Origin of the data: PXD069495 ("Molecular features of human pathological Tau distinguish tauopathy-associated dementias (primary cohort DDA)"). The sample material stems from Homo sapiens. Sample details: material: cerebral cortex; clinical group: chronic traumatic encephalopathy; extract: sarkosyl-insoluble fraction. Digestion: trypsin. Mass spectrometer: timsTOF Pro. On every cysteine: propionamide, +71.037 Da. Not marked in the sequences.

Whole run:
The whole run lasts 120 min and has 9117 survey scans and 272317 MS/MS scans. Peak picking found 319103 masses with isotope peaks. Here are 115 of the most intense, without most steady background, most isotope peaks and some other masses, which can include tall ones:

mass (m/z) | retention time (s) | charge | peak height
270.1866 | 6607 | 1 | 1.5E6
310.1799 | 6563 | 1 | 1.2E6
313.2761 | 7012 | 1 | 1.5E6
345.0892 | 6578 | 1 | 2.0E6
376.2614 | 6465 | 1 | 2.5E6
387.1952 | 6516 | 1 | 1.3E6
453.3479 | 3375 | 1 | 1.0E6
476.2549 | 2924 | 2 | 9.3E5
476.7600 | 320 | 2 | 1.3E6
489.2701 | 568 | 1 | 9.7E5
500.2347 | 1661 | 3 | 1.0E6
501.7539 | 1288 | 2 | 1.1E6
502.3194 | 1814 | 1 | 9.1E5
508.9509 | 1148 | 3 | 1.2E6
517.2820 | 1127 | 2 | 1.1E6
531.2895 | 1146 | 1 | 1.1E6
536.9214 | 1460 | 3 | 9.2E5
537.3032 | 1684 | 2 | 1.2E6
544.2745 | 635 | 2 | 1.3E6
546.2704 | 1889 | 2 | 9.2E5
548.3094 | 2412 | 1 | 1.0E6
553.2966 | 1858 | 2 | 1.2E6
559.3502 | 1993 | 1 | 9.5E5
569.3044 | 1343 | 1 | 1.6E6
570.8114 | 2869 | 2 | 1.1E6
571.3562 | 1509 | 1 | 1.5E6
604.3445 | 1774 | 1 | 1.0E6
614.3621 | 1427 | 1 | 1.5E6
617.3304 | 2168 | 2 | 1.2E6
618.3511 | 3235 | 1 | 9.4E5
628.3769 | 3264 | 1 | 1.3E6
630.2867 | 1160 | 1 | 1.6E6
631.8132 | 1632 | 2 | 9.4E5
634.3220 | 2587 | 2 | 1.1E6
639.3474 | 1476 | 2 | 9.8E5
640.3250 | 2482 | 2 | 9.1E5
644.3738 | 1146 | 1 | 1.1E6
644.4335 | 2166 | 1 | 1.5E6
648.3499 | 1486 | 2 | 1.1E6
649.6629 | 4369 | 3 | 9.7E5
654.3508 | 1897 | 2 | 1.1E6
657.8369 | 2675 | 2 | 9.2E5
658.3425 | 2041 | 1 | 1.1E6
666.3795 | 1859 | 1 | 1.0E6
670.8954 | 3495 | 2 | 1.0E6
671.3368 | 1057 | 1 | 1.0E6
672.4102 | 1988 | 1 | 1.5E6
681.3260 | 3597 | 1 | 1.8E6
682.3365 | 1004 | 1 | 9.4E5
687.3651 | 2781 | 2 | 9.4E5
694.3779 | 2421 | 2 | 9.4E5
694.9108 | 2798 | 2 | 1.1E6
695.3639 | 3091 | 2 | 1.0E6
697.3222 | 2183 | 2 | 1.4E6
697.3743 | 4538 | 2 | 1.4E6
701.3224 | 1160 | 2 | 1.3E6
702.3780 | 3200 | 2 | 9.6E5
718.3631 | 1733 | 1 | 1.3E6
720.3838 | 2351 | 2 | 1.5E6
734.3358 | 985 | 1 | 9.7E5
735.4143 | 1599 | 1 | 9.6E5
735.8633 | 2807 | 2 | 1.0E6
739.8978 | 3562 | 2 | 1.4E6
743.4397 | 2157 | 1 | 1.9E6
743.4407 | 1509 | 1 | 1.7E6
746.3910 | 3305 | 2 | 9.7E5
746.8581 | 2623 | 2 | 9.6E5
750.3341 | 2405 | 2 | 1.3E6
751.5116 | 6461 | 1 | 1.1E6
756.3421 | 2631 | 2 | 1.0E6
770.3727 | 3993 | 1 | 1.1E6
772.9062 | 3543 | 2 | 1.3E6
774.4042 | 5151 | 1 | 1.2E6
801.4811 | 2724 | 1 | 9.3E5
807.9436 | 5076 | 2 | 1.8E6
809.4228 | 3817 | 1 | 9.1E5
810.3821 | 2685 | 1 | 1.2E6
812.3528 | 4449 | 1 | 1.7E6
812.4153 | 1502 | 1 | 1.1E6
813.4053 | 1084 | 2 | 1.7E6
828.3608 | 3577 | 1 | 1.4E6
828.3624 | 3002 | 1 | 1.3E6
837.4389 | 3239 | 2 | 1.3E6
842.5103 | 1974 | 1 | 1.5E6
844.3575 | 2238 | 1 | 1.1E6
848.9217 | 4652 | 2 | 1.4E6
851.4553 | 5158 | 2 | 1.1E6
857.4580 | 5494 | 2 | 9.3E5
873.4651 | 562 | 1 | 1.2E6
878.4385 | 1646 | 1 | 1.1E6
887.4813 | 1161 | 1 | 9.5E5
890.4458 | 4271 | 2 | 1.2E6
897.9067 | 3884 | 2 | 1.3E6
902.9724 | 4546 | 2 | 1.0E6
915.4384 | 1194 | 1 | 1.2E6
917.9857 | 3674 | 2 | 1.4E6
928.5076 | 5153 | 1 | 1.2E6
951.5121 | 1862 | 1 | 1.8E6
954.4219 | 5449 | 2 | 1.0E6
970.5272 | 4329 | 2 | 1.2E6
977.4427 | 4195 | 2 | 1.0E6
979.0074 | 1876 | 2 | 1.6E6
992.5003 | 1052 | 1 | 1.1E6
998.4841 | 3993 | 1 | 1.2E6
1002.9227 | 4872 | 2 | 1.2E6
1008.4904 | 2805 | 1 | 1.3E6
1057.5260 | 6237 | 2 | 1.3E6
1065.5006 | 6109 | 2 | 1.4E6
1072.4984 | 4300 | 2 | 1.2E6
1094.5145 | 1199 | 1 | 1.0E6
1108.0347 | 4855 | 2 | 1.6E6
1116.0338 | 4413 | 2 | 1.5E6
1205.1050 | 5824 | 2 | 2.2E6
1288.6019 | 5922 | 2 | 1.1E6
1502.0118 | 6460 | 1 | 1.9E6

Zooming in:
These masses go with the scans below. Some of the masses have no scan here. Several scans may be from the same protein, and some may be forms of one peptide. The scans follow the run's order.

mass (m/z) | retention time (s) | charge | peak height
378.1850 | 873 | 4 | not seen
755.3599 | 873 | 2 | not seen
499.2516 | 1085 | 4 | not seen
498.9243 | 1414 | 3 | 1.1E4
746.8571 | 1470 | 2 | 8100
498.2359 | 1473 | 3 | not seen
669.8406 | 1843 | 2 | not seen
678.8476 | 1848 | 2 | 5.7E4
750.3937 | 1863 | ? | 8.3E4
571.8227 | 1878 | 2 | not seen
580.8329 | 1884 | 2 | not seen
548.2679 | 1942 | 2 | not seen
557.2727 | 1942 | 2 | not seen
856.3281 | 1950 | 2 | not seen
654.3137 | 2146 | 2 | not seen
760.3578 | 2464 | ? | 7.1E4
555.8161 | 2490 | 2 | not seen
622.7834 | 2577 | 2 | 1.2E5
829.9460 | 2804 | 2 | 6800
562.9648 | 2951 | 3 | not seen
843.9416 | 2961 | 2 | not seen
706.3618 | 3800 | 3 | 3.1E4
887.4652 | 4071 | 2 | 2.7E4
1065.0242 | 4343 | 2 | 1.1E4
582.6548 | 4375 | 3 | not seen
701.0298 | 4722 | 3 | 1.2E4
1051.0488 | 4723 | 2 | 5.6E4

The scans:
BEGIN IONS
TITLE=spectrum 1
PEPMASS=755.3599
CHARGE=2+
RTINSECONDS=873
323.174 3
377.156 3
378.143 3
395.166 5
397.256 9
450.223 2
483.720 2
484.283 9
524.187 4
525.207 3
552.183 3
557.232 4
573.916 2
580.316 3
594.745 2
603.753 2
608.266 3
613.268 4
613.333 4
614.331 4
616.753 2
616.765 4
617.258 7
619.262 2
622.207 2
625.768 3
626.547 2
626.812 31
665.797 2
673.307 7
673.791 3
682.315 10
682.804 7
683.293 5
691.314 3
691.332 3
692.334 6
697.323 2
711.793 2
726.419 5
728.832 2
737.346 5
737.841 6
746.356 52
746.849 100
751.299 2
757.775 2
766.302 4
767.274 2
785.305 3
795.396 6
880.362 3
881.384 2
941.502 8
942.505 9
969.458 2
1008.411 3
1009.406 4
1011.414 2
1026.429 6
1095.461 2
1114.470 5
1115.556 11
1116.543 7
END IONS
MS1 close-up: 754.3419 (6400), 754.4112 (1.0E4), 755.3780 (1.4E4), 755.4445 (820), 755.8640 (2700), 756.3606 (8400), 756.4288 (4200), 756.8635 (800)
Assigned peaks:
397.26 → y3 +HLK
484.28 → y4 +S
613.33 → y5 +E
726.42 → y6 +L
941.50 → y8 +SQ
1115.56 → y9 +C
626.81 → y10^2+ +H
691.33 → y11^2+ +E
395.17 → b3 +QEH
1026.43 → b8
557.23 → b9^2+ +S
625.77 → b10^2+ +H
682.32 → b11^2+ +L
682.80 → y11-NH3^2+
377.16 → b3-H2O
378.14 → b3-NH3
552.18 → b4-NH3
766.30 → b6-H2O
767.27 → b6-NH3
880.36 → b7-NH3
1008.41 → b8-H2O
1009.41 → b8-NH3
1095.46 → b9-H2O
616.77 → b10-H2O^2+
617.26 → b10-NH3^2+
673.31 → b11-H2O^2+
673.79 → b11-NH3^2+
746.36 → precursor-H2O^2+
746.85 → precursor-NH3^2+
942.51 → y8 13C
Best hit: QEHCSQLESHLK
Est. probability: 99%
From: Early endosome antigen 1 (EEA1, Q15075)

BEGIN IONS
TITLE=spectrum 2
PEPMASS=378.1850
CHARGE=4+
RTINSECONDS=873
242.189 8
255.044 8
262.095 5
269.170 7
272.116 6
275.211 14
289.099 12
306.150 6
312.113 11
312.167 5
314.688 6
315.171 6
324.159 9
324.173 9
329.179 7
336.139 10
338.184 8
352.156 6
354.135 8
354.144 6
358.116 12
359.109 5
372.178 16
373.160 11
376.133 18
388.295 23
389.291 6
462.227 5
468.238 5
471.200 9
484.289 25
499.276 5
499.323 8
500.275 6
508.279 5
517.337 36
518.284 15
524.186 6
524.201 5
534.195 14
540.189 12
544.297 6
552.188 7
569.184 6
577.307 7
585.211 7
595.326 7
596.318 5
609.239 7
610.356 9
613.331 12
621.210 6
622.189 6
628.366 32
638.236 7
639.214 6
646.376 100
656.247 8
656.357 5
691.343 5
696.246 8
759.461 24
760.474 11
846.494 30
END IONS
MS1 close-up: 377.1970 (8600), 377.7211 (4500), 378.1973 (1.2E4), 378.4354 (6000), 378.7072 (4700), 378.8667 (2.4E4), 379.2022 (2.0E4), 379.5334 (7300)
The same neutral mass as scan 1, at another charge and at about the same time. Shared peaks include that scan's y4, y5 and y11^2+.
Assigned peaks:
484.29 → y4
613.33 → y5 +E
691.34 → y11^2+
656.25 → b5
595.33 → y5-H2O
552.19 → b4-NH3
638.24 → b5-H2O
639.21 → b5-NH3
Best hit: QEHCSQLESHLK
Est. probability: 90%
From: Early endosome antigen 1 (EEA1, Q15075)
Probably co-isolated: NCSIEEIKK, 3+, precursor 378.87. Ions: b2 289.10, y3 388.30, y4 517.34, y5 646.38, y6 759.46, y7 846.49

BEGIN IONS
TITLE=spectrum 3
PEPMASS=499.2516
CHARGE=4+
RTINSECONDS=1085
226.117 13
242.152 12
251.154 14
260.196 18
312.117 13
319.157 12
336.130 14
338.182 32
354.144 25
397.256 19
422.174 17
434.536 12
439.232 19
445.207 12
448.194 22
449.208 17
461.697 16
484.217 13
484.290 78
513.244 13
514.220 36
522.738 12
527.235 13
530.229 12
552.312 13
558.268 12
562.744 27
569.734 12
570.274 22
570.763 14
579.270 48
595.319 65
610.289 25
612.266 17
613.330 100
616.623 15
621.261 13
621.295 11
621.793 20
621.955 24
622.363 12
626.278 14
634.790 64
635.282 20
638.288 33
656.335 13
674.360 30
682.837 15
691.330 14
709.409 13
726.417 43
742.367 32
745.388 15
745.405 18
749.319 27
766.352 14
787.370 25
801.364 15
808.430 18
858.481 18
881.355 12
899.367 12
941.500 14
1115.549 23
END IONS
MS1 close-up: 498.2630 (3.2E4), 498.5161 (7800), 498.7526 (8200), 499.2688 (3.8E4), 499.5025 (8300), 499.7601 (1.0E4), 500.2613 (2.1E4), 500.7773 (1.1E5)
Against scan 1, the neutral mass is about 484.27 Da heavier. Recurring here: that scan's y3, y4, y6, y8 and y9.
Assigned peaks:
260.20 → y2 +LK
397.26 → y3 +H
484.29 → y4 +S
726.42 → y6 +LE
941.50 → y8 +SQ
1115.55 → y9 +C
242.15 → b2 +LQ
613.33 → b5 +DKQ
742.37 → b6 +E
527.24 → b8^2+ +HC
570.76 → b9^2+ +S
634.79 → b10^2+ +Q
691.33 → b11^2+ +L
616.62 → b15^3+
595.32 → b5-H2O
626.28 → b10-NH3^2+
336.13 → ESH-H2O internal
338.18 → SHL internal
354.14 → ESH internal
Best hit: LQDKQEHCSQLESHLK
Est. probability: 99%
From: Early endosome antigen 1 (EEA1, Q15075)

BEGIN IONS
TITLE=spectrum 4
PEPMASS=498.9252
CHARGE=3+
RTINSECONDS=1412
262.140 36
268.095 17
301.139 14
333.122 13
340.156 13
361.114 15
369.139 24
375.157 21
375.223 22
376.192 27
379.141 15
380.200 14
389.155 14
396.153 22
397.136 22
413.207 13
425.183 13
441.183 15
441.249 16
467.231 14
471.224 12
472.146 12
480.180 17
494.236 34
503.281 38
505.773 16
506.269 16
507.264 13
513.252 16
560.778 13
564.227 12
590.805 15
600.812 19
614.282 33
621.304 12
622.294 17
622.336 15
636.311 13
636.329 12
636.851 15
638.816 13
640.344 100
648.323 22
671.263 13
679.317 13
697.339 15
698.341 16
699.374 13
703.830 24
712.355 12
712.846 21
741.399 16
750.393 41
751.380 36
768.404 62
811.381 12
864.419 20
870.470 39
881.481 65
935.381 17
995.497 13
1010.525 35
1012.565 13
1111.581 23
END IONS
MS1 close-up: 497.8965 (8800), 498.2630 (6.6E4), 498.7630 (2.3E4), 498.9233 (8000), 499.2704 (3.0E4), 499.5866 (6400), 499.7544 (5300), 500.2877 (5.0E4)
Assigned peaks:
262.14 → y2 +DK
375.22 → y3 +L
503.28 → y4 +Q
640.34 → y5 +H
768.40 → y6 +Q
881.48 → y7 +L
441.25 → y7^2+
1010.53 → y8 +E
505.77 → y8^2+
1111.58 → y9 +T
590.81 → y10^2+ +S(-h2o)
698.34 → y12^2+ +TN
614.28 → b6
560.78 → b10^2+
622.34 → y5-H2O
750.39 → y6-H2O
751.38 → y6-NH3
376.19 → y6-NH3^2+
638.82 → y11-H2O^2+
467.23 → b5-H2O
413.21 → S(-h2o)TEL internal
494.24 → HQLD internal
Best hit: VTNS(-h2o)TELQHQLDK
Est. probability: 65%
Could also be: VTNST(-h2o)ELQHQLDK [10%]; VT(-h2o)NSTELQHQLDK [10%]
From: Early endosome antigen 1 (EEA1, Q15075)

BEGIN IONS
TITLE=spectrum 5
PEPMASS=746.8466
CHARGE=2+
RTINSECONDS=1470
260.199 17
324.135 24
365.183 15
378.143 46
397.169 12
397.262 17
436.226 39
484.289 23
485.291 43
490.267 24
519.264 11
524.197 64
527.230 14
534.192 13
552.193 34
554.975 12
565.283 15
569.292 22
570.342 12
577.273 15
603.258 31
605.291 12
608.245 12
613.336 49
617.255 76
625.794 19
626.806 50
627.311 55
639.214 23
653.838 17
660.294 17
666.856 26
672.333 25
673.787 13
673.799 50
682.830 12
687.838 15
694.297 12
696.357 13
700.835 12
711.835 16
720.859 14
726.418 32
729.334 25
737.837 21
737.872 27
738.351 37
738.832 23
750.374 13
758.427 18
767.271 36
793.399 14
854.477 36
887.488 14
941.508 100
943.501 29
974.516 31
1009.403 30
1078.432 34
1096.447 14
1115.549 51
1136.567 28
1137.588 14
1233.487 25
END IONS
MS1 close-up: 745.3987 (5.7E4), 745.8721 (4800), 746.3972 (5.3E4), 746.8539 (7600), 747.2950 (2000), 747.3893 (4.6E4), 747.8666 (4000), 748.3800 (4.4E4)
Against scan 1, the neutral mass is about 17.03 Da lighter. Recurring here: that scan's y3, y4, y5, y6, y8, y9 and y10^2+. Shifted by that mass, divided by the ion's charge: scan 1's b3 to 378.14, b8 to 1009.40, b10^2+ to 617.26, b11^2+ to 673.80.
Assigned peaks:
260.20 → y2 +LK
397.26 → y3 +H
484.29 → y4 +S
613.34 → y5 +E
726.42 → y6 +L
854.48 → y7 +Q
941.51 → y8 +S
1115.55 → y9 +C
626.81 → y10^2+ +H
378.14 → b3 +(pyro)-QEH
552.19 → b4 +C
639.21 → b5 +S
767.27 → b6 +Q
1009.40 → b8 +LE
1096.45 → b9 +S
1233.49 → b10 +H
617.26 → b10^2+
673.80 → b11^2+ +L
682.83 → y11-NH3^2+
1078.43 → b9-H2O
608.25 → b10-H2O^2+
524.20 → a4
737.84 → precursor-H2O^2+
627.31 → y10^2+ 13C
Best hit: (pyro)-QEHCSQLESHLK
Est. probability: 99%
From: Early endosome antigen 1 (EEA1, Q15075)

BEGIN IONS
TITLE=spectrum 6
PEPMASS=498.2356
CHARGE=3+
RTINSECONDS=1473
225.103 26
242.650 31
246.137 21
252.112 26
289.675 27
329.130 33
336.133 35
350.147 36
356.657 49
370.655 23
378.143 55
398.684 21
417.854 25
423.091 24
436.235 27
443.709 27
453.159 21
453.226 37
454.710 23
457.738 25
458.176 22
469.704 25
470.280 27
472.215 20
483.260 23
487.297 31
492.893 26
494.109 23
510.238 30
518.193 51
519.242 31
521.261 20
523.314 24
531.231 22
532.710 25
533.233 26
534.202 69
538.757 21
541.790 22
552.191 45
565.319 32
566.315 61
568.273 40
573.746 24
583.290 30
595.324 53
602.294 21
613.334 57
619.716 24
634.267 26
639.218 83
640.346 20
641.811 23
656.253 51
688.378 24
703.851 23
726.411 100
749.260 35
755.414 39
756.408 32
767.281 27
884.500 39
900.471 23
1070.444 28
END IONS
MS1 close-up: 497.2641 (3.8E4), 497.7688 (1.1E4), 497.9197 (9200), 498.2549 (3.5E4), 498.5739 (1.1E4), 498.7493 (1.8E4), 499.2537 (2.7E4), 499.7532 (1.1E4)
The same neutral mass as scan 5, at another charge and at about the same time. Shared peaks include that scan's b3, b4, b5, b6, y5 and y6.
Assigned peaks:
242.65 → y4^2+
613.33 → y5 +E
726.41 → y6 +L
378.14 → b3 +(pyro)-QEH
552.19 → b4 +C
639.22 → b5 +S
767.28 → b6 +Q
595.32 → y5-H2O
749.26 → b6-H2O
350.15 → a3
Best hit: (pyro)-QEHCSQLESHLK
Est. probability: 99%
From: Early endosome antigen 1 (EEA1, Q15075)

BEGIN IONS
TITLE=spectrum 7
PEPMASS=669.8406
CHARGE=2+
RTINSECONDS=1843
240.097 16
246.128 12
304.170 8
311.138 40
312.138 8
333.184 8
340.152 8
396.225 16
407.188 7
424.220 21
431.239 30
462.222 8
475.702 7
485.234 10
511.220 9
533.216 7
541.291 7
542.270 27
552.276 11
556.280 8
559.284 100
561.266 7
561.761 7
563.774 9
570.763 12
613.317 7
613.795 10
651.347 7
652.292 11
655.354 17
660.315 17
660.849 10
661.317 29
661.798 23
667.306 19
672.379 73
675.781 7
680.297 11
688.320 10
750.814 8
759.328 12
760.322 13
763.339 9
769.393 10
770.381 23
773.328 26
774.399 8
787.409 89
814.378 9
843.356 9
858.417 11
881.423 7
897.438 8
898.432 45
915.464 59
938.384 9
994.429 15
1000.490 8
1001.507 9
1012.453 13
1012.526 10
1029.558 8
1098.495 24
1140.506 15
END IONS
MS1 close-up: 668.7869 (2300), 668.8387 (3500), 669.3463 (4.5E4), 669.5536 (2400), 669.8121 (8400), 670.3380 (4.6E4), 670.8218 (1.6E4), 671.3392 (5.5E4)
Assigned peaks:
431.24 → y3 +QQR
672.38 → y5 +LQ
787.41 → y6 +D
915.46 → y7 +Q
240.10 → b2 +(pyro)-EQ
311.14 → b3 +A
424.22 → b4 +L
552.28 → b5 +Q
667.31 → b6 +D
542.27 → y4-NH3
655.35 → y5-NH3
769.39 → y6-H2O
770.38 → y6-NH3
898.43 → y7-NH3
541.29 → y9-H2O^2+
407.19 → b4-NH3
396.23 → a4
660.85 → precursor-H2O^2+
661.32 → precursor-NH3^2+
485.23 → QDLQ internal
Best hit: (pyro)-EQALQDLQQQR
Est. probability: 75%
From: Early endosome antigen 1 (EEA1, Q15075), if the peptide is right

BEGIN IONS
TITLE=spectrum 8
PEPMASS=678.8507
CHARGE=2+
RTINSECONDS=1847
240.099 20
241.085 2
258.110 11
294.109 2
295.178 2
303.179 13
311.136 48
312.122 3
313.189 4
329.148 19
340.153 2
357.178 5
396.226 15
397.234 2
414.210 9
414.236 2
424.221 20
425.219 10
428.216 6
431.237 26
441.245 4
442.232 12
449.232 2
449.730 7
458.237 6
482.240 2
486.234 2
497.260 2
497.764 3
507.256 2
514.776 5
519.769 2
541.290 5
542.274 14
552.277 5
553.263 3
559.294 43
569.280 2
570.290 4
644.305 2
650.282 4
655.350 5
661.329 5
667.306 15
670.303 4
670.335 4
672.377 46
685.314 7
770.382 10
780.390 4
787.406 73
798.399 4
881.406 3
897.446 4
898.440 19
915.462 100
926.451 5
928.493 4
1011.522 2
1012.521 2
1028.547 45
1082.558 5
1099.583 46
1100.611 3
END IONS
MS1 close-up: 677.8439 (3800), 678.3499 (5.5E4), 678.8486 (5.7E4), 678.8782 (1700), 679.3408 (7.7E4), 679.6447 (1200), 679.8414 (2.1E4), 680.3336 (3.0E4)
Assigned peaks:
303.18 → y2 +QR
431.24 → y3 +Q
559.29 → y4 +Q
672.38 → y5 +L
787.41 → y6 +D
915.46 → y7 +Q
458.24 → y7^2+
1028.55 → y8 +L
514.78 → y8^2+
1099.58 → y9 +A
258.11 → b2 +EQ
329.15 → b3 +A
442.23 → b4 +L
570.29 → b5 +Q
685.31 → b6 +D
798.40 → b7 +L
926.45 → b8 +Q
414.21 → y3-NH3
542.27 → y4-NH3
655.35 → y5-NH3
770.38 → y6-NH3
897.45 → y7-H2O
898.44 → y7-NH3
449.23 → y7-H2O^2+
449.73 → y7-NH3^2+
1011.52 → y8-NH3
1082.56 → y9-NH3
541.29 → y9-H2O^2+
240.10 → b2-H2O
241.09 → b2-NH3
311.14 → b3-H2O
312.12 → b3-NH3
424.22 → b4-H2O
552.28 → b5-H2O
553.26 → b5-NH3
667.31 → b6-H2O
780.39 → b7-H2O
414.24 → a4
670.34 → precursor-NH3^2+
313.19 → QAL internal
357.18 → LQD internal
428.22 → ALQD internal
441.25 → QALQ internal
1012.52 → y8-NH3 13C
Best hit: EQALQDLQQQR
Est. probability: 99%
From: Early endosome antigen 1 (EEA1, Q15075)

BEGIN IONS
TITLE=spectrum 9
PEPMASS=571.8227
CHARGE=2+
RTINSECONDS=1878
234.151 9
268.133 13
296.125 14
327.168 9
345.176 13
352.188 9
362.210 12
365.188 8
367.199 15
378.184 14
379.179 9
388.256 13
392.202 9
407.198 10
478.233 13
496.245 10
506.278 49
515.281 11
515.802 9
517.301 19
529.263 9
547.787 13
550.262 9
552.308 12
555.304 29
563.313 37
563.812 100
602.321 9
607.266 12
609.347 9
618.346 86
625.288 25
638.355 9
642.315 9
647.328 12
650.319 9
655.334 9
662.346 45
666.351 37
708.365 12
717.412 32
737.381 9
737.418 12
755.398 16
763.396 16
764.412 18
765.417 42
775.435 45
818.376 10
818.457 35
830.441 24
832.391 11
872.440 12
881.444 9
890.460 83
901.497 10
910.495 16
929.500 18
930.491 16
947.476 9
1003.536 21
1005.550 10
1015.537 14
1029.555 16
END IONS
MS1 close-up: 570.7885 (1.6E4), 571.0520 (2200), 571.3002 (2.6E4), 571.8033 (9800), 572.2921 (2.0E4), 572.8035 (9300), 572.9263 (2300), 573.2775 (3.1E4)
Assigned peaks:
388.26 → y3 +LQK
517.30 → y4 +E
618.35 → y5 +T
717.41 → y6 +V
818.46 → y7 +T
901.50 → y8 +T(-h2o)
1029.56 → y9 +Q
515.28 → y9^2+
755.40 → b7
506.28 → y9-H2O^2+
737.38 → b7-H2O
563.31 → precursor-NH3^2+
Best hit: IQT(-h2o)TVTELQK
Est. probability: 85%
From: Early endosome antigen 1 (EEA1, Q15075)

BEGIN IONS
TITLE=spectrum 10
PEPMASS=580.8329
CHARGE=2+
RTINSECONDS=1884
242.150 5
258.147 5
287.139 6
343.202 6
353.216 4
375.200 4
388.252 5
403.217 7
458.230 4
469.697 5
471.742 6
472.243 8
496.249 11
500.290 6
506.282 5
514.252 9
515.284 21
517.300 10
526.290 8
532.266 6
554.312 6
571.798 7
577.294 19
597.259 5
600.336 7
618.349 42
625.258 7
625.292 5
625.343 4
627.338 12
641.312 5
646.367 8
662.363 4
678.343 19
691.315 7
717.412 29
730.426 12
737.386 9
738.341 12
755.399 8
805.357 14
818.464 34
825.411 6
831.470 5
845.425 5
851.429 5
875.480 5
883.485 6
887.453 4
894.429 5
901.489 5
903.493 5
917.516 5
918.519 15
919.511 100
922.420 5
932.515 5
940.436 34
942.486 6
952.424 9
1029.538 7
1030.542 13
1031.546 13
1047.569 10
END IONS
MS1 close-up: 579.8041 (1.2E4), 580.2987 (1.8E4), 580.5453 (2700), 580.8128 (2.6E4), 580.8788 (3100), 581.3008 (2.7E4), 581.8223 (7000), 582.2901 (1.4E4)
Compared with scan 9, this peptide measures about 18.02 Da heavier. Shared peaks include that scan's y3, y4, y5, y6 and y7. Shifted by that mass: scan 9's y8 to 919.51, y9 to 1047.57.
Assigned peaks:
388.25 → y3 +LQK
517.30 → y4 +E
618.35 → y5 +T
717.41 → y6 +V
818.46 → y7 +T
919.51 → y8 +T
1047.57 → y9 +Q
242.15 → b2 +IQ
343.20 → b3 +T
258.15 → y2-NH3
600.34 → y5-H2O
901.49 → y8-H2O
1030.54 → y9-NH3
515.28 → y9-H2O^2+
526.29 → b5-NH3
627.34 → b6-NH3
755.40 → b7-H2O
403.22 → TTVT internal
472.24 → TELQ internal
1031.55 → y9-NH3 13C
Best hit: IQTTVTELQK
Est. probability: 99%
From: Early endosome antigen 1 (EEA1, Q15075)

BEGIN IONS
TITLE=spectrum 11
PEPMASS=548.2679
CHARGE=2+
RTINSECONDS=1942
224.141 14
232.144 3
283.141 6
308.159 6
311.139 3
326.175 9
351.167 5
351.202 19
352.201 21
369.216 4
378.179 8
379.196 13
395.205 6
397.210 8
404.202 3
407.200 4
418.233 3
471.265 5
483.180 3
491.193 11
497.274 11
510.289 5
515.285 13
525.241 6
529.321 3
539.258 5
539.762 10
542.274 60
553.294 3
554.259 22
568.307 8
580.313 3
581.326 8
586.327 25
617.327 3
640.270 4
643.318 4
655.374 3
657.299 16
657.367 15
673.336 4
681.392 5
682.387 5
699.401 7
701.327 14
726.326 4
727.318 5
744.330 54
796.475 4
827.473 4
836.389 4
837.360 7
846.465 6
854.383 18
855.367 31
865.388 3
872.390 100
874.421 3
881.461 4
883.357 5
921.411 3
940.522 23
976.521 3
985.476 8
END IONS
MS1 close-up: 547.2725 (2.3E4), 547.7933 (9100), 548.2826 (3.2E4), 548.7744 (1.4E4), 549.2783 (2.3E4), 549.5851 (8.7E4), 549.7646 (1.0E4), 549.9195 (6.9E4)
Assigned peaks: nothing assigned
Best hit: unidentified

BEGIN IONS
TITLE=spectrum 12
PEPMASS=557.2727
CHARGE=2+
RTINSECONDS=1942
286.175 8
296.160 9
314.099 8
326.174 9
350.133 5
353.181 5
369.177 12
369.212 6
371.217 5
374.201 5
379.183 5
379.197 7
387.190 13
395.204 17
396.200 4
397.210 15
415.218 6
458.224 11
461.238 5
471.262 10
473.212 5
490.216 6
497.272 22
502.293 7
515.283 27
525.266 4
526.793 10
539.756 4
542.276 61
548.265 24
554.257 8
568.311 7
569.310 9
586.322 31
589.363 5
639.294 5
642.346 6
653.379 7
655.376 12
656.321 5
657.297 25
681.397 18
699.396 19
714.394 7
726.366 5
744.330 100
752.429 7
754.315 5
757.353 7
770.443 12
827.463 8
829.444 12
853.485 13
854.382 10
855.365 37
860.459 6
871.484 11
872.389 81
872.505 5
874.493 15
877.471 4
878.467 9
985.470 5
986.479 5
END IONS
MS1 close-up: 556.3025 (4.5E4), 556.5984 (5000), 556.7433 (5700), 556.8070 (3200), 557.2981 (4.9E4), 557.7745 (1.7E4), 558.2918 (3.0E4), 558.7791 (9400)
Assigned peaks:
395.20 → y3 +YGR
542.28 → y4 +F
657.30 → y5 +D
744.33 → y6 +S
872.39 → y7 +Q
985.47 → y8 +L
639.29 → y5-H2O
854.38 → y7-H2O
855.37 → y7-NH3
353.18 → b3-NH3
554.26 → b5-H2O
548.27 → precursor-H2O^2+
350.13 → SDF internal
986.48 → y8 13C
Best hit: QLQSDFYGR
Est. probability: 99%
From: Early endosome antigen 1 (EEA1, Q15075)

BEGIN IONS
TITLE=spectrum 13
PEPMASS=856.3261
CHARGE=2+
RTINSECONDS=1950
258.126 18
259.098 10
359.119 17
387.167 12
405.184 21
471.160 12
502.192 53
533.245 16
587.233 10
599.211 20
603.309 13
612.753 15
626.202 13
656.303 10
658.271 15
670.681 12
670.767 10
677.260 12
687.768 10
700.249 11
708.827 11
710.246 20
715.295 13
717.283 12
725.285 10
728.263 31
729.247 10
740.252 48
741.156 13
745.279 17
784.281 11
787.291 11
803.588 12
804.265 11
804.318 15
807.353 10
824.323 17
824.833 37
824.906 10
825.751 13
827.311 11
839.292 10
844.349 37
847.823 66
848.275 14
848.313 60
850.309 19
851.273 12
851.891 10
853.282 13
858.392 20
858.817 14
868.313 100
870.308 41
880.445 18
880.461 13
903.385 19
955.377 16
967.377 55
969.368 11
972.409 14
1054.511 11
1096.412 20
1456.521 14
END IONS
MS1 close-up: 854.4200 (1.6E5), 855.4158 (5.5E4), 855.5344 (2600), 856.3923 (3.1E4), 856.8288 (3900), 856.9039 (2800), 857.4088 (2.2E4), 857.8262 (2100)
Assigned peaks:
626.20 → y5
740.25 → y6 +N
868.31 → y7 +Q
967.38 → y8 +V
1096.41 → y9 +E
258.13 → b2 +WA
387.17 → b3 +E
502.19 → b4 +D
745.28 → b6 +NE
844.35 → b7 +V
972.41 → b8 +Q
851.27 → y7-NH3
599.21 → b5-NH3
728.26 → b6-NH3
827.31 → b7-NH3
955.38 → b8-NH3
717.28 → a6
847.82 → precursor-NH3^2+
359.12 → EDN internal
Best hit: WAEDNEVQNCMACG
Est. probability: 99%
From: Early endosome antigen 1 (EEA1, Q15075)

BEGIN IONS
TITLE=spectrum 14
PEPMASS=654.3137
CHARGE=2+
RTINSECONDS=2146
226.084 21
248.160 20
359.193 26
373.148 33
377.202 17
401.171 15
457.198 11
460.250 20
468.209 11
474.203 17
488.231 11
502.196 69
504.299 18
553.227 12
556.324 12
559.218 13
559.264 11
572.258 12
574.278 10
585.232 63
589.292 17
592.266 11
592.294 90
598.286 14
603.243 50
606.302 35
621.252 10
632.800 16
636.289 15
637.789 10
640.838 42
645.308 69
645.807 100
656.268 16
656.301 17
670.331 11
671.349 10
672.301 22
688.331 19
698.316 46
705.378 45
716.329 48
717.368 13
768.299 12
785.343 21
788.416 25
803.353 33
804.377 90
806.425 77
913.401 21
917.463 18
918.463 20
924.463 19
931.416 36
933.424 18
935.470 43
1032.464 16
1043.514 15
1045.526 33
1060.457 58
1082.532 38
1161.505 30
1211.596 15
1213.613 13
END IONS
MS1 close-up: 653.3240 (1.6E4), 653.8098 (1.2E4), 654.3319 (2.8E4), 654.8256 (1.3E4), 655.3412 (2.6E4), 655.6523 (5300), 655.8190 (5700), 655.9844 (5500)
Assigned peaks:
248.16 → y2 +TK
377.20 → y3 +E
592.29 → y5 +SQ
705.38 → y6 +L
806.43 → y7 +T
935.47 → y8 +E
1082.53 → y9 +F
226.08 → b2 +QD(-h2o)
373.15 → b3 +F
502.20 → b4 +E
603.24 → b5 +T
716.33 → b6 +L
803.35 → b7 +S
931.42 → b8 +Q
1060.46 → b9 +E
1161.51 → b10 +T
359.19 → y3-H2O
488.23 → y4-NH3
574.28 → y5-H2O
788.42 → y7-H2O
917.46 → y8-H2O
585.23 → b5-H2O
698.32 → b6-H2O
785.34 → b7-H2O
913.40 → b8-H2O
688.33 → a6
1032.46 → a9
645.31 → precursor-H2O^2+
645.81 → precursor-NH3^2+
918.46 → y8-H2O 13C
Best hit: QD(-h2o)FETLSQETK
Est. probability: 85%
From: Early endosome antigen 1 (EEA1, Q15075)

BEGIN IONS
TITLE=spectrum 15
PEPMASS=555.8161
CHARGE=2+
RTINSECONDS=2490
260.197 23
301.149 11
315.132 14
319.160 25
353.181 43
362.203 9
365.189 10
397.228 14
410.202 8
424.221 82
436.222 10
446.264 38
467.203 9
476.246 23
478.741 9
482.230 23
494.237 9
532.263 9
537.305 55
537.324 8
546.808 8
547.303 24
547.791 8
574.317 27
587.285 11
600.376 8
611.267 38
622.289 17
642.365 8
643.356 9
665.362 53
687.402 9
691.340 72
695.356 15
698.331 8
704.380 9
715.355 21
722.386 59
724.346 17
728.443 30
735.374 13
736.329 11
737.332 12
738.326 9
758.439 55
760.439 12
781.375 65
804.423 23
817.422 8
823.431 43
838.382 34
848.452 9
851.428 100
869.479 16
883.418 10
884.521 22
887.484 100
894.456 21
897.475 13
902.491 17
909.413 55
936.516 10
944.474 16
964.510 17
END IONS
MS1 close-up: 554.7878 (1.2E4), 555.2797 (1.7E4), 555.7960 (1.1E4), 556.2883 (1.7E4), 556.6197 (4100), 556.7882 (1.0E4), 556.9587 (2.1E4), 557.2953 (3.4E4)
Assigned peaks:
260.20 → y2 +LK
446.26 → y4 +GE
574.32 → y5 +Q
687.40 → y6 +L
758.44 → y7 +A
869.48 → y8 +E(-h2o)
353.18 → b3 +QIE(-h2o)
424.22 → b4 +A
537.31 → b5 +L
665.36 → b6 +Q
722.39 → b7 +G
851.43 → b8 +E
964.51 → b9 +L
704.38 → b7-H2O
823.43 → a8
936.52 → a9
546.81 → precursor-H2O^2+
547.30 → precursor-NH3^2+
315.13 → QGE internal
Best hit: QIE(-h2o)ALQGELK
Est. probability: 30%
From: Early endosome antigen 1 (EEA1, Q15075), if the peptide is right

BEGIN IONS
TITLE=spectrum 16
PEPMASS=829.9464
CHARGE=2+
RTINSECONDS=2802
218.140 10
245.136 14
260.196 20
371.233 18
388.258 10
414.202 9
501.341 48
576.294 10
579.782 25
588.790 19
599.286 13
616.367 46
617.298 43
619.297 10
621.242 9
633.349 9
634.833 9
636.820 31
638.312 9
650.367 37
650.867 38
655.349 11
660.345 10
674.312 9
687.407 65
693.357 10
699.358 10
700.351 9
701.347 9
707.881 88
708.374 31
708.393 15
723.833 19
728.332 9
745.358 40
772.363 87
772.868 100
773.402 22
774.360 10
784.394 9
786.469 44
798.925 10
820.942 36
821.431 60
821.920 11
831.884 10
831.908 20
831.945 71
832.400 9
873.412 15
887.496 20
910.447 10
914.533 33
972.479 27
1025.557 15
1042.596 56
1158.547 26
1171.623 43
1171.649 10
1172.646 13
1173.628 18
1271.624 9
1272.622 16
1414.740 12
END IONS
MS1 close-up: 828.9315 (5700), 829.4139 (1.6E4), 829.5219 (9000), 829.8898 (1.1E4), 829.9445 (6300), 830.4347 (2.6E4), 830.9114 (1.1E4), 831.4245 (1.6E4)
Assigned peaks:
260.20 → y2 +LK
388.26 → y3 +Q
501.34 → y4 +L
616.37 → y5 +D
687.41 → y6 +A
786.47 → y7 +V
914.53 → y8 +Q
1042.60 → y9 +Q
1171.62 → y10 +E
650.37 → y11^2+ +K
1414.74 → y12 +D
707.88 → y12^2+
773.40 → y13^2+ +M
245.14 → b2 +LM
617.30 → b5 +DKE
745.36 → b6 +Q
873.41 → b7 +Q
972.48 → b8 +V
1158.55 → b10 +AD
579.78 → b10^2+
1271.62 → b11 +L
700.35 → b12^2+ +Q
371.23 → y3-NH3
1025.56 → y9-NH3
699.36 → y12-NH3^2+
599.29 → b5-H2O
728.33 → b6-NH3
820.94 → precursor-H2O^2+
821.43 → precursor-NH3^2+
414.20 → QVAD internal
650.87 → y11^2+ 13C
Best hit: LMDKEQQVADLQLK
Est. probability: 99%
From: Early endosome antigen 1 (EEA1, Q15075)

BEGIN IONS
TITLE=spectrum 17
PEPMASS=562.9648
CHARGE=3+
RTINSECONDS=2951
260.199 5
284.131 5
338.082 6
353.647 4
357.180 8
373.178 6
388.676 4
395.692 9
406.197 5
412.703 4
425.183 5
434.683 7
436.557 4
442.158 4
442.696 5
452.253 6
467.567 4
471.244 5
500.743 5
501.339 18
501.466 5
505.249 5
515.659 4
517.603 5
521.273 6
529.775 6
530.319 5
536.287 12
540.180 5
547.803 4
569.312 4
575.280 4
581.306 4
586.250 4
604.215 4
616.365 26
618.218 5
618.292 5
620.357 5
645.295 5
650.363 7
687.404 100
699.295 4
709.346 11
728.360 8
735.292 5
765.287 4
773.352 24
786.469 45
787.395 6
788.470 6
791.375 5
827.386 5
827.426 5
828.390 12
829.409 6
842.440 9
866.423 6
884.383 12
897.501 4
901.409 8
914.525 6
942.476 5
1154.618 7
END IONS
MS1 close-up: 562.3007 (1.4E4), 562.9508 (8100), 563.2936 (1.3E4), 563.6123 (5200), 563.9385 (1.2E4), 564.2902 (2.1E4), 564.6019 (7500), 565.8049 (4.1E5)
Against scan 16, the neutral mass is about 27.99 Da heavier. The peaks in common include that scan's y2, y4, y5, y6, y7, y8 and y11^2+. Shifted by that mass: scan 16's b5 to 645.30, b6 to 773.35, b7 to 901.41.
Assigned peaks:
260.20 → y2 +LK
501.34 → y4 +LQ
616.37 → y5 +D
687.40 → y6 +A
786.47 → y7 +V
914.53 → y8 +Q
650.36 → y11^2+ +KEQ
645.30 → b5
773.35 → b6 +Q
901.41 → b7 +Q
500.74 → b8^2+ +V
897.50 → y8-NH3
1154.62 → y10-NH3
884.38 → b7-NH3
442.70 → b7-NH3^2+
357.18 → DLQ internal
Best hit: (fo)-LMDKEQQVADLQLK
Est. probability: 70%
From: Early endosome antigen 1 (EEA1, Q15075), if the peptide is right

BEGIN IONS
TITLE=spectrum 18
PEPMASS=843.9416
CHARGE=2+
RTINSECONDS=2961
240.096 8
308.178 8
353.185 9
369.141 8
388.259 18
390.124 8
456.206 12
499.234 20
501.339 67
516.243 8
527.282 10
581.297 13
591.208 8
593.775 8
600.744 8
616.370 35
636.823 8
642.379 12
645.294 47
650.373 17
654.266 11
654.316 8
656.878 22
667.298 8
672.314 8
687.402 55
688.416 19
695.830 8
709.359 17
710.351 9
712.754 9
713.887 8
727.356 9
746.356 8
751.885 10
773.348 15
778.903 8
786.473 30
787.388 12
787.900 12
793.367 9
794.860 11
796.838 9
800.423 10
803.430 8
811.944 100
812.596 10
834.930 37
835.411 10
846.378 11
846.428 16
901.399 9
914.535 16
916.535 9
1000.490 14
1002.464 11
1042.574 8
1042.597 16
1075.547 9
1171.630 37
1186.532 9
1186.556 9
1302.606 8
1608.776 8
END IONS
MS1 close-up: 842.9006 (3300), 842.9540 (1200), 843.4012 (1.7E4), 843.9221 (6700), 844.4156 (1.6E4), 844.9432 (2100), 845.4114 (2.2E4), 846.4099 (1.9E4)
Against scan 16, the neutral mass is about 27.99 Da heavier. The peaks in common include scan 16's y4, y5, y6, y7, y8, y9, y10 and y11^2+. Moved by the same mass: that scan's b5 to 645.29, b6 to 773.35, b7 to 901.40, b8 to 1000.49, b10 to 1186.53.
Assigned peaks:
388.26 → y3 +QLK
501.34 → y4 +L
616.37 → y5 +D
687.40 → y6 +A
786.47 → y7 +V
914.54 → y8 +Q
1042.60 → y9 +Q
1171.63 → y10 +E
650.37 → y11^2+ +K
516.24 → b4
645.29 → b5 +E
773.35 → b6 +Q
901.40 → b7 +Q
1000.49 → b8 +V
1186.53 → b10 +AD
593.78 → b10^2+
834.93 → precursor-H2O^2+
835.41 → precursor-NH3^2+
Best hit: (fo)-LMDKEQQVADLQLK
Est. probability: 75%
From: Early endosome antigen 1 (EEA1, Q15075), if the peptide is right

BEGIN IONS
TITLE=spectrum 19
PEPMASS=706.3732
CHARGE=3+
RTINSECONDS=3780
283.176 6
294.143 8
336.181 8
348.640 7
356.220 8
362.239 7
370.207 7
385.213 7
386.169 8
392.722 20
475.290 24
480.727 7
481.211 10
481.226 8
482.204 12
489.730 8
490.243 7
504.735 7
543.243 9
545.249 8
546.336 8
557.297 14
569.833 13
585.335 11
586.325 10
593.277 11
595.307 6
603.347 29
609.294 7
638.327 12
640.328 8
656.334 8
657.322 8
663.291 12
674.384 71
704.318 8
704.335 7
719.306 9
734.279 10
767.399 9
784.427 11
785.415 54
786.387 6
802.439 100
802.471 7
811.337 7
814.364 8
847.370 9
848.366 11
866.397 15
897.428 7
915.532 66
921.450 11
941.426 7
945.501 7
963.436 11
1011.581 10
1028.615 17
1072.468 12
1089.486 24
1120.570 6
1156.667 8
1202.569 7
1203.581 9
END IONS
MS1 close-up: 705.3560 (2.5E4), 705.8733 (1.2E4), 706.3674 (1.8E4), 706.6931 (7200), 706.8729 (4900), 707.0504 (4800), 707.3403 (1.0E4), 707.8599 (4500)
Assigned peaks:
475.29 → y4
603.35 → y5 +Q
674.38 → y6 +A
802.44 → y7 +Q
915.53 → y8 +I
1028.62 → y9 +L
1156.67 → y10 +Q
356.22 → b3 +LEL
557.30 → b5 +NS
704.34 → b6 +M(ox)
1089.49 → b9 +QEQ
1202.57 → b10 +L
585.34 → y5-H2O
586.33 → y5-NH3
784.43 → y7-H2O
785.42 → y7-NH3
392.72 → y7-H2O^2+
1011.58 → y9-NH3
569.83 → y10-H2O^2+
640.33 → b6-CH4SO
814.36 → b7-H2O
897.43 → b8-CH4SO
1072.47 → b9-NH3
386.17 → QEQ internal
1203.58 → b10 13C
Best hit: LELNSM(ox)QEQLIQAQNTLK
Est. probability: 99%
From: Early endosome antigen 1 (EEA1, Q15075)

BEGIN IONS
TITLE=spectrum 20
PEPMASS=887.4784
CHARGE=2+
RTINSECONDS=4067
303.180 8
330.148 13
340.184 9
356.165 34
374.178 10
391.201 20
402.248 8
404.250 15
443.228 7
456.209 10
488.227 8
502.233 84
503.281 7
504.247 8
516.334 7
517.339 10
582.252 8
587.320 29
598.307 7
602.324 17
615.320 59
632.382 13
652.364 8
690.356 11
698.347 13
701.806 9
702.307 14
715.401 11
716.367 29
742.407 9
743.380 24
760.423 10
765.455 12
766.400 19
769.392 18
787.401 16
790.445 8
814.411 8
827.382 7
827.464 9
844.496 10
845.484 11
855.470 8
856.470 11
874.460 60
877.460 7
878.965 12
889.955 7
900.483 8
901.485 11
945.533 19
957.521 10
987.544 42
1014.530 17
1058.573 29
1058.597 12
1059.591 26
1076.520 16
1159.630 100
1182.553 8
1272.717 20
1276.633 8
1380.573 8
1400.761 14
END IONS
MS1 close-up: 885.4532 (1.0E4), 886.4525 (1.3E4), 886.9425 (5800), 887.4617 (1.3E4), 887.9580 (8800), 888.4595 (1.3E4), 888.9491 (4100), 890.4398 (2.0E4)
Assigned peaks:
404.25 → y4
517.34 → y5 +L
760.42 → y7 +EN
874.46 → y8 +N
987.54 → y9 +L
1058.57 → y10 +A
1159.63 → y11 +T
1272.72 → y12 +I
1400.76 → y13 +Q
766.40 → y14^2+ +M
374.18 → b3 +(fo)-LTM
502.23 → b4 +Q
615.32 → b5 +I
716.37 → b6 +T
787.40 → b7 +A
900.48 → b8 +L
1014.53 → b9 +N
742.41 → y7-H2O
743.38 → y7-NH3
356.17 → b3-H2O
698.35 → b6-H2O
769.39 → b7-H2O
587.32 → a5
878.97 → precursor-NH3^2+
Best hit: (fo)-LTMQITALNENLGTVK
Est. probability: 85%
From: Early endosome antigen 1 (EEA1, Q15075)

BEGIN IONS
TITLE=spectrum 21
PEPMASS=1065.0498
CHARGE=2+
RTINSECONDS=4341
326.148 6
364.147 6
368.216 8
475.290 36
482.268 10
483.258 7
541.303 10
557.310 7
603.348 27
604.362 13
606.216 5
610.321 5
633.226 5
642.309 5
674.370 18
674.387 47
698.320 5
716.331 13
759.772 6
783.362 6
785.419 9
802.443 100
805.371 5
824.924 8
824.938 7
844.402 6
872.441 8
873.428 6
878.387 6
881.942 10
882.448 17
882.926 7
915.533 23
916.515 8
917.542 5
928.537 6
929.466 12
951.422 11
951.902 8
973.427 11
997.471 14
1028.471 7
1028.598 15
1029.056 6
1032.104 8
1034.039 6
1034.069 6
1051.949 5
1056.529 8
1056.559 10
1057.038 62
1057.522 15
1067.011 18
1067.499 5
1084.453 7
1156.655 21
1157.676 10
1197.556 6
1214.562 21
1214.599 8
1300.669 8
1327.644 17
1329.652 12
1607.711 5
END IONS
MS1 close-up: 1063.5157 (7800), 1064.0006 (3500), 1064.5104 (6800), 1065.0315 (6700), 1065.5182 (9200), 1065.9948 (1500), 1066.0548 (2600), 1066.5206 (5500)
Assigned peaks:
475.29 → y4
603.35 → y5 +Q
674.39 → y6 +A
802.44 → y7 +Q
915.53 → y8 +I
1028.60 → y9 +L
1156.66 → y10 +Q
716.33 → b6
844.40 → b7 +Q
973.43 → b8 +E
1214.56 → b10 +QL
1327.64 → b11 +I
785.42 → y7-NH3
698.32 → b6-H2O
1084.45 → b9-NH3
1197.56 → b10-NH3
1056.53 → precursor-NH3^2+
Best hit: (fo)-LELNSMQEQLIQAQNTLK
Est. probability: 50%
Could also be: LELNS(fo)MQEQLIQAQNTLK [15%]
From: Early endosome antigen 1 (EEA1, Q15075), if the peptide is right

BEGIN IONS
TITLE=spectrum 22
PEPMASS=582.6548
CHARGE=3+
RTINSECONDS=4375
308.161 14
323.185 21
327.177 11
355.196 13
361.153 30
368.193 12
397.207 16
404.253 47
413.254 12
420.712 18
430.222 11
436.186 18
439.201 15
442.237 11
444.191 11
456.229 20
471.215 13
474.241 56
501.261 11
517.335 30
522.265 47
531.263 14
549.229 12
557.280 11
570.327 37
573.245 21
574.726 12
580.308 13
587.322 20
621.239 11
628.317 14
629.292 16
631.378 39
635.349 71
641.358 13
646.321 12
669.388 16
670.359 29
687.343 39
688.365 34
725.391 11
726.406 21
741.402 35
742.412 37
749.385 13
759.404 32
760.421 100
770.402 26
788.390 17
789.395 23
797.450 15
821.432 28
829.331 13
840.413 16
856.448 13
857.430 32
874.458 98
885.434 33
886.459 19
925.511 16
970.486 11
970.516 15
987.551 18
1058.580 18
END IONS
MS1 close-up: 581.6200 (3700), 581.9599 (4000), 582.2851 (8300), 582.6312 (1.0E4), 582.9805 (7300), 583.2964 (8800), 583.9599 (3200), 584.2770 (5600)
Relative to scan 20, the neutral mass is about 28.00 Da lighter. Shared peaks include scan 20's y4, y5, y7, y8, y9 and y10. Shifted by that mass: scan 20's b4 to 474.24, b5 to 587.32, b6 to 688.37, b7 to 759.40.
Assigned peaks:
404.25 → y4
517.34 → y5 +L
631.38 → y6 +N
760.42 → y7 +E
874.46 → y8 +N
987.55 → y9 +L
1058.58 → y10 +A
474.24 → b4
587.32 → b5 +I
688.37 → b6 +T
759.40 → b7 +A
742.41 → y7-H2O
856.45 → y8-H2O
857.43 → y8-NH3
970.52 → y9-NH3
456.23 → b4-H2O
670.36 → b6-H2O
741.40 → b7-H2O
361.15 → TMQ internal
Best hit: LTMQITALNENLGTVK
Est. probability: 99%
From: Early endosome antigen 1 (EEA1, Q15075)

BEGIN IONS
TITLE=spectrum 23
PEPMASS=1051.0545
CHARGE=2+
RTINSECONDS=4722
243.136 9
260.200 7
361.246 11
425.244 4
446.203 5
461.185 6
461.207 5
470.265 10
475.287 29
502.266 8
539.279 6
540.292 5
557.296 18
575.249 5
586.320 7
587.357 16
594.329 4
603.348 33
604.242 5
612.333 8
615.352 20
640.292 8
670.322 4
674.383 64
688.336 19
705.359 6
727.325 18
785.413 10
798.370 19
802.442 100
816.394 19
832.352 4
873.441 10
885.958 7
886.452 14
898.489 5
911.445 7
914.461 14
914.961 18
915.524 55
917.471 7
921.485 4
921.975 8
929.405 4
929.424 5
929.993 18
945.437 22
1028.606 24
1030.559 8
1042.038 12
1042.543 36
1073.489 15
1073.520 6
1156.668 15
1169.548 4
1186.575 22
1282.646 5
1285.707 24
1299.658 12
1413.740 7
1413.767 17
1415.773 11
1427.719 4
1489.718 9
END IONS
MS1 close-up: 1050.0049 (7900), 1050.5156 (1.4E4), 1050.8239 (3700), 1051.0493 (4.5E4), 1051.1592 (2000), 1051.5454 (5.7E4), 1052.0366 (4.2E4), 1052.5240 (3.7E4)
Against scan 19, the neutral mass is about 16.00 Da lighter. Shared peaks include that scan's b5, y4, y5, y6, y7, y8, y9 and y10. Shifted by that mass: that scan's b6 to 688.34, b9 to 1073.49, b10 to 1186.58.
Assigned peaks:
260.20 → y2 +LK
361.25 → y3 +T
475.29 → y4 +N
603.35 → y5 +Q
674.38 → y6 +A
802.44 → y7 +Q
915.52 → y8 +I
1028.61 → y9 +L
1156.67 → y10 +Q
1285.71 → y11 +E
1413.77 → y12 +Q
873.44 → y15^2+ +NSM
929.99 → y16^2+ +L
243.14 → b2 +LE
470.27 → b4 +LN
557.30 → b5 +S
688.34 → b6 +M
816.39 → b7 +Q
945.44 → b8 +E
1073.49 → b9 +Q
1186.58 → b10 +L
1299.66 → b11 +I
1427.72 → b12 +Q
586.32 → y5-NH3
785.41 → y7-NH3
898.49 → y8-NH3
921.49 → y16-NH3^2+
539.28 → b5-H2O
670.32 → b6-H2O
798.37 → b7-H2O
1169.55 → b10-NH3
1282.65 → b11-NH3
1042.04 → precursor-H2O^2+
1042.54 → precursor-NH3^2+
446.20 → LNSM internal
461.19 → NSMQ internal
Best hit: LELNSMQEQLIQAQNTLK
Est. probability: 99%
From: Early endosome antigen 1 (EEA1, Q15075)

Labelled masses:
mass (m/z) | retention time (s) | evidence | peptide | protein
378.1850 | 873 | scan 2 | QEHCSQLESHLK | EEA1
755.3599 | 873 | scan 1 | QEHCSQLESHLK | EEA1
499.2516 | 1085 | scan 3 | LQDKQEHCSQLESHLK | EEA1
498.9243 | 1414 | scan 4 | VTNS(-h2o)TELQHQLDK (site uncertain) | EEA1
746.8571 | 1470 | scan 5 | (pyro)-QEHCSQLESHLK | EEA1
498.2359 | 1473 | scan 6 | (pyro)-QEHCSQLESHLK | EEA1
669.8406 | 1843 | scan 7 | (pyro)-EQALQDLQQQR (uncertain) | EEA1, if the peptide is right
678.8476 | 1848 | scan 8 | EQALQDLQQQR | EEA1
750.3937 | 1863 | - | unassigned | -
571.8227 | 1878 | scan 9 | IQT(-h2o)TVTELQK | EEA1
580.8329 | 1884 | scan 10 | IQTTVTELQK | EEA1
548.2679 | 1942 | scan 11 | unassigned | -
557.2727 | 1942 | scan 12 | QLQSDFYGR | EEA1
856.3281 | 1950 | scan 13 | WAEDNEVQNCMACG | EEA1
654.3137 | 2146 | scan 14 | QD(-h2o)FETLSQETK | EEA1
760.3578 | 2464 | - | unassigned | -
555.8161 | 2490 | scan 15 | QIE(-h2o)ALQGELK (only a guess) | EEA1, if the peptide is right
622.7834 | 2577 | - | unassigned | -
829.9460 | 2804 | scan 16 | LMDKEQQVADLQLK | EEA1
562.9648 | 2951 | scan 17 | (fo)-LMDKEQQVADLQLK (uncertain) | EEA1, if the peptide is right
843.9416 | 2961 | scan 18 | (fo)-LMDKEQQVADLQLK (uncertain) | EEA1, if the peptide is right
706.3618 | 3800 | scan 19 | LELNSM(ox)QEQLIQAQNTLK | EEA1
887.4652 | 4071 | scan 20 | (fo)-LTMQITALNENLGTVK | EEA1
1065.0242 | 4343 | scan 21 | (fo)-LELNSMQEQLIQAQNTLK (only a guess) | EEA1, if the peptide is right
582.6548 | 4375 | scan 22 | LTMQITALNENLGTVK | EEA1
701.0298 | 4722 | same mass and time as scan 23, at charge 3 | LELNSMQEQLIQAQNTLK | EEA1
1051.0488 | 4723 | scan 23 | LELNSMQEQLIQAQNTLK | EEA1

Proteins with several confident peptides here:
- Scans 1, 2, 3, 4, 5, 6, 8, 9, 10, 12, 13, 14, 16, 19, 20, 22 and 23: 11 peptides of Early endosome antigen 1 (EEA1, Q15075). These scans cover residues 448-461, 473-485, 697-712, 747-757, 814-824, 834-843, 931-948, 1030-1038, 1239-1254 and 1349-1362 of its 1411 residues. Scans 7, 15, 17, 18 and 21 may belong here too.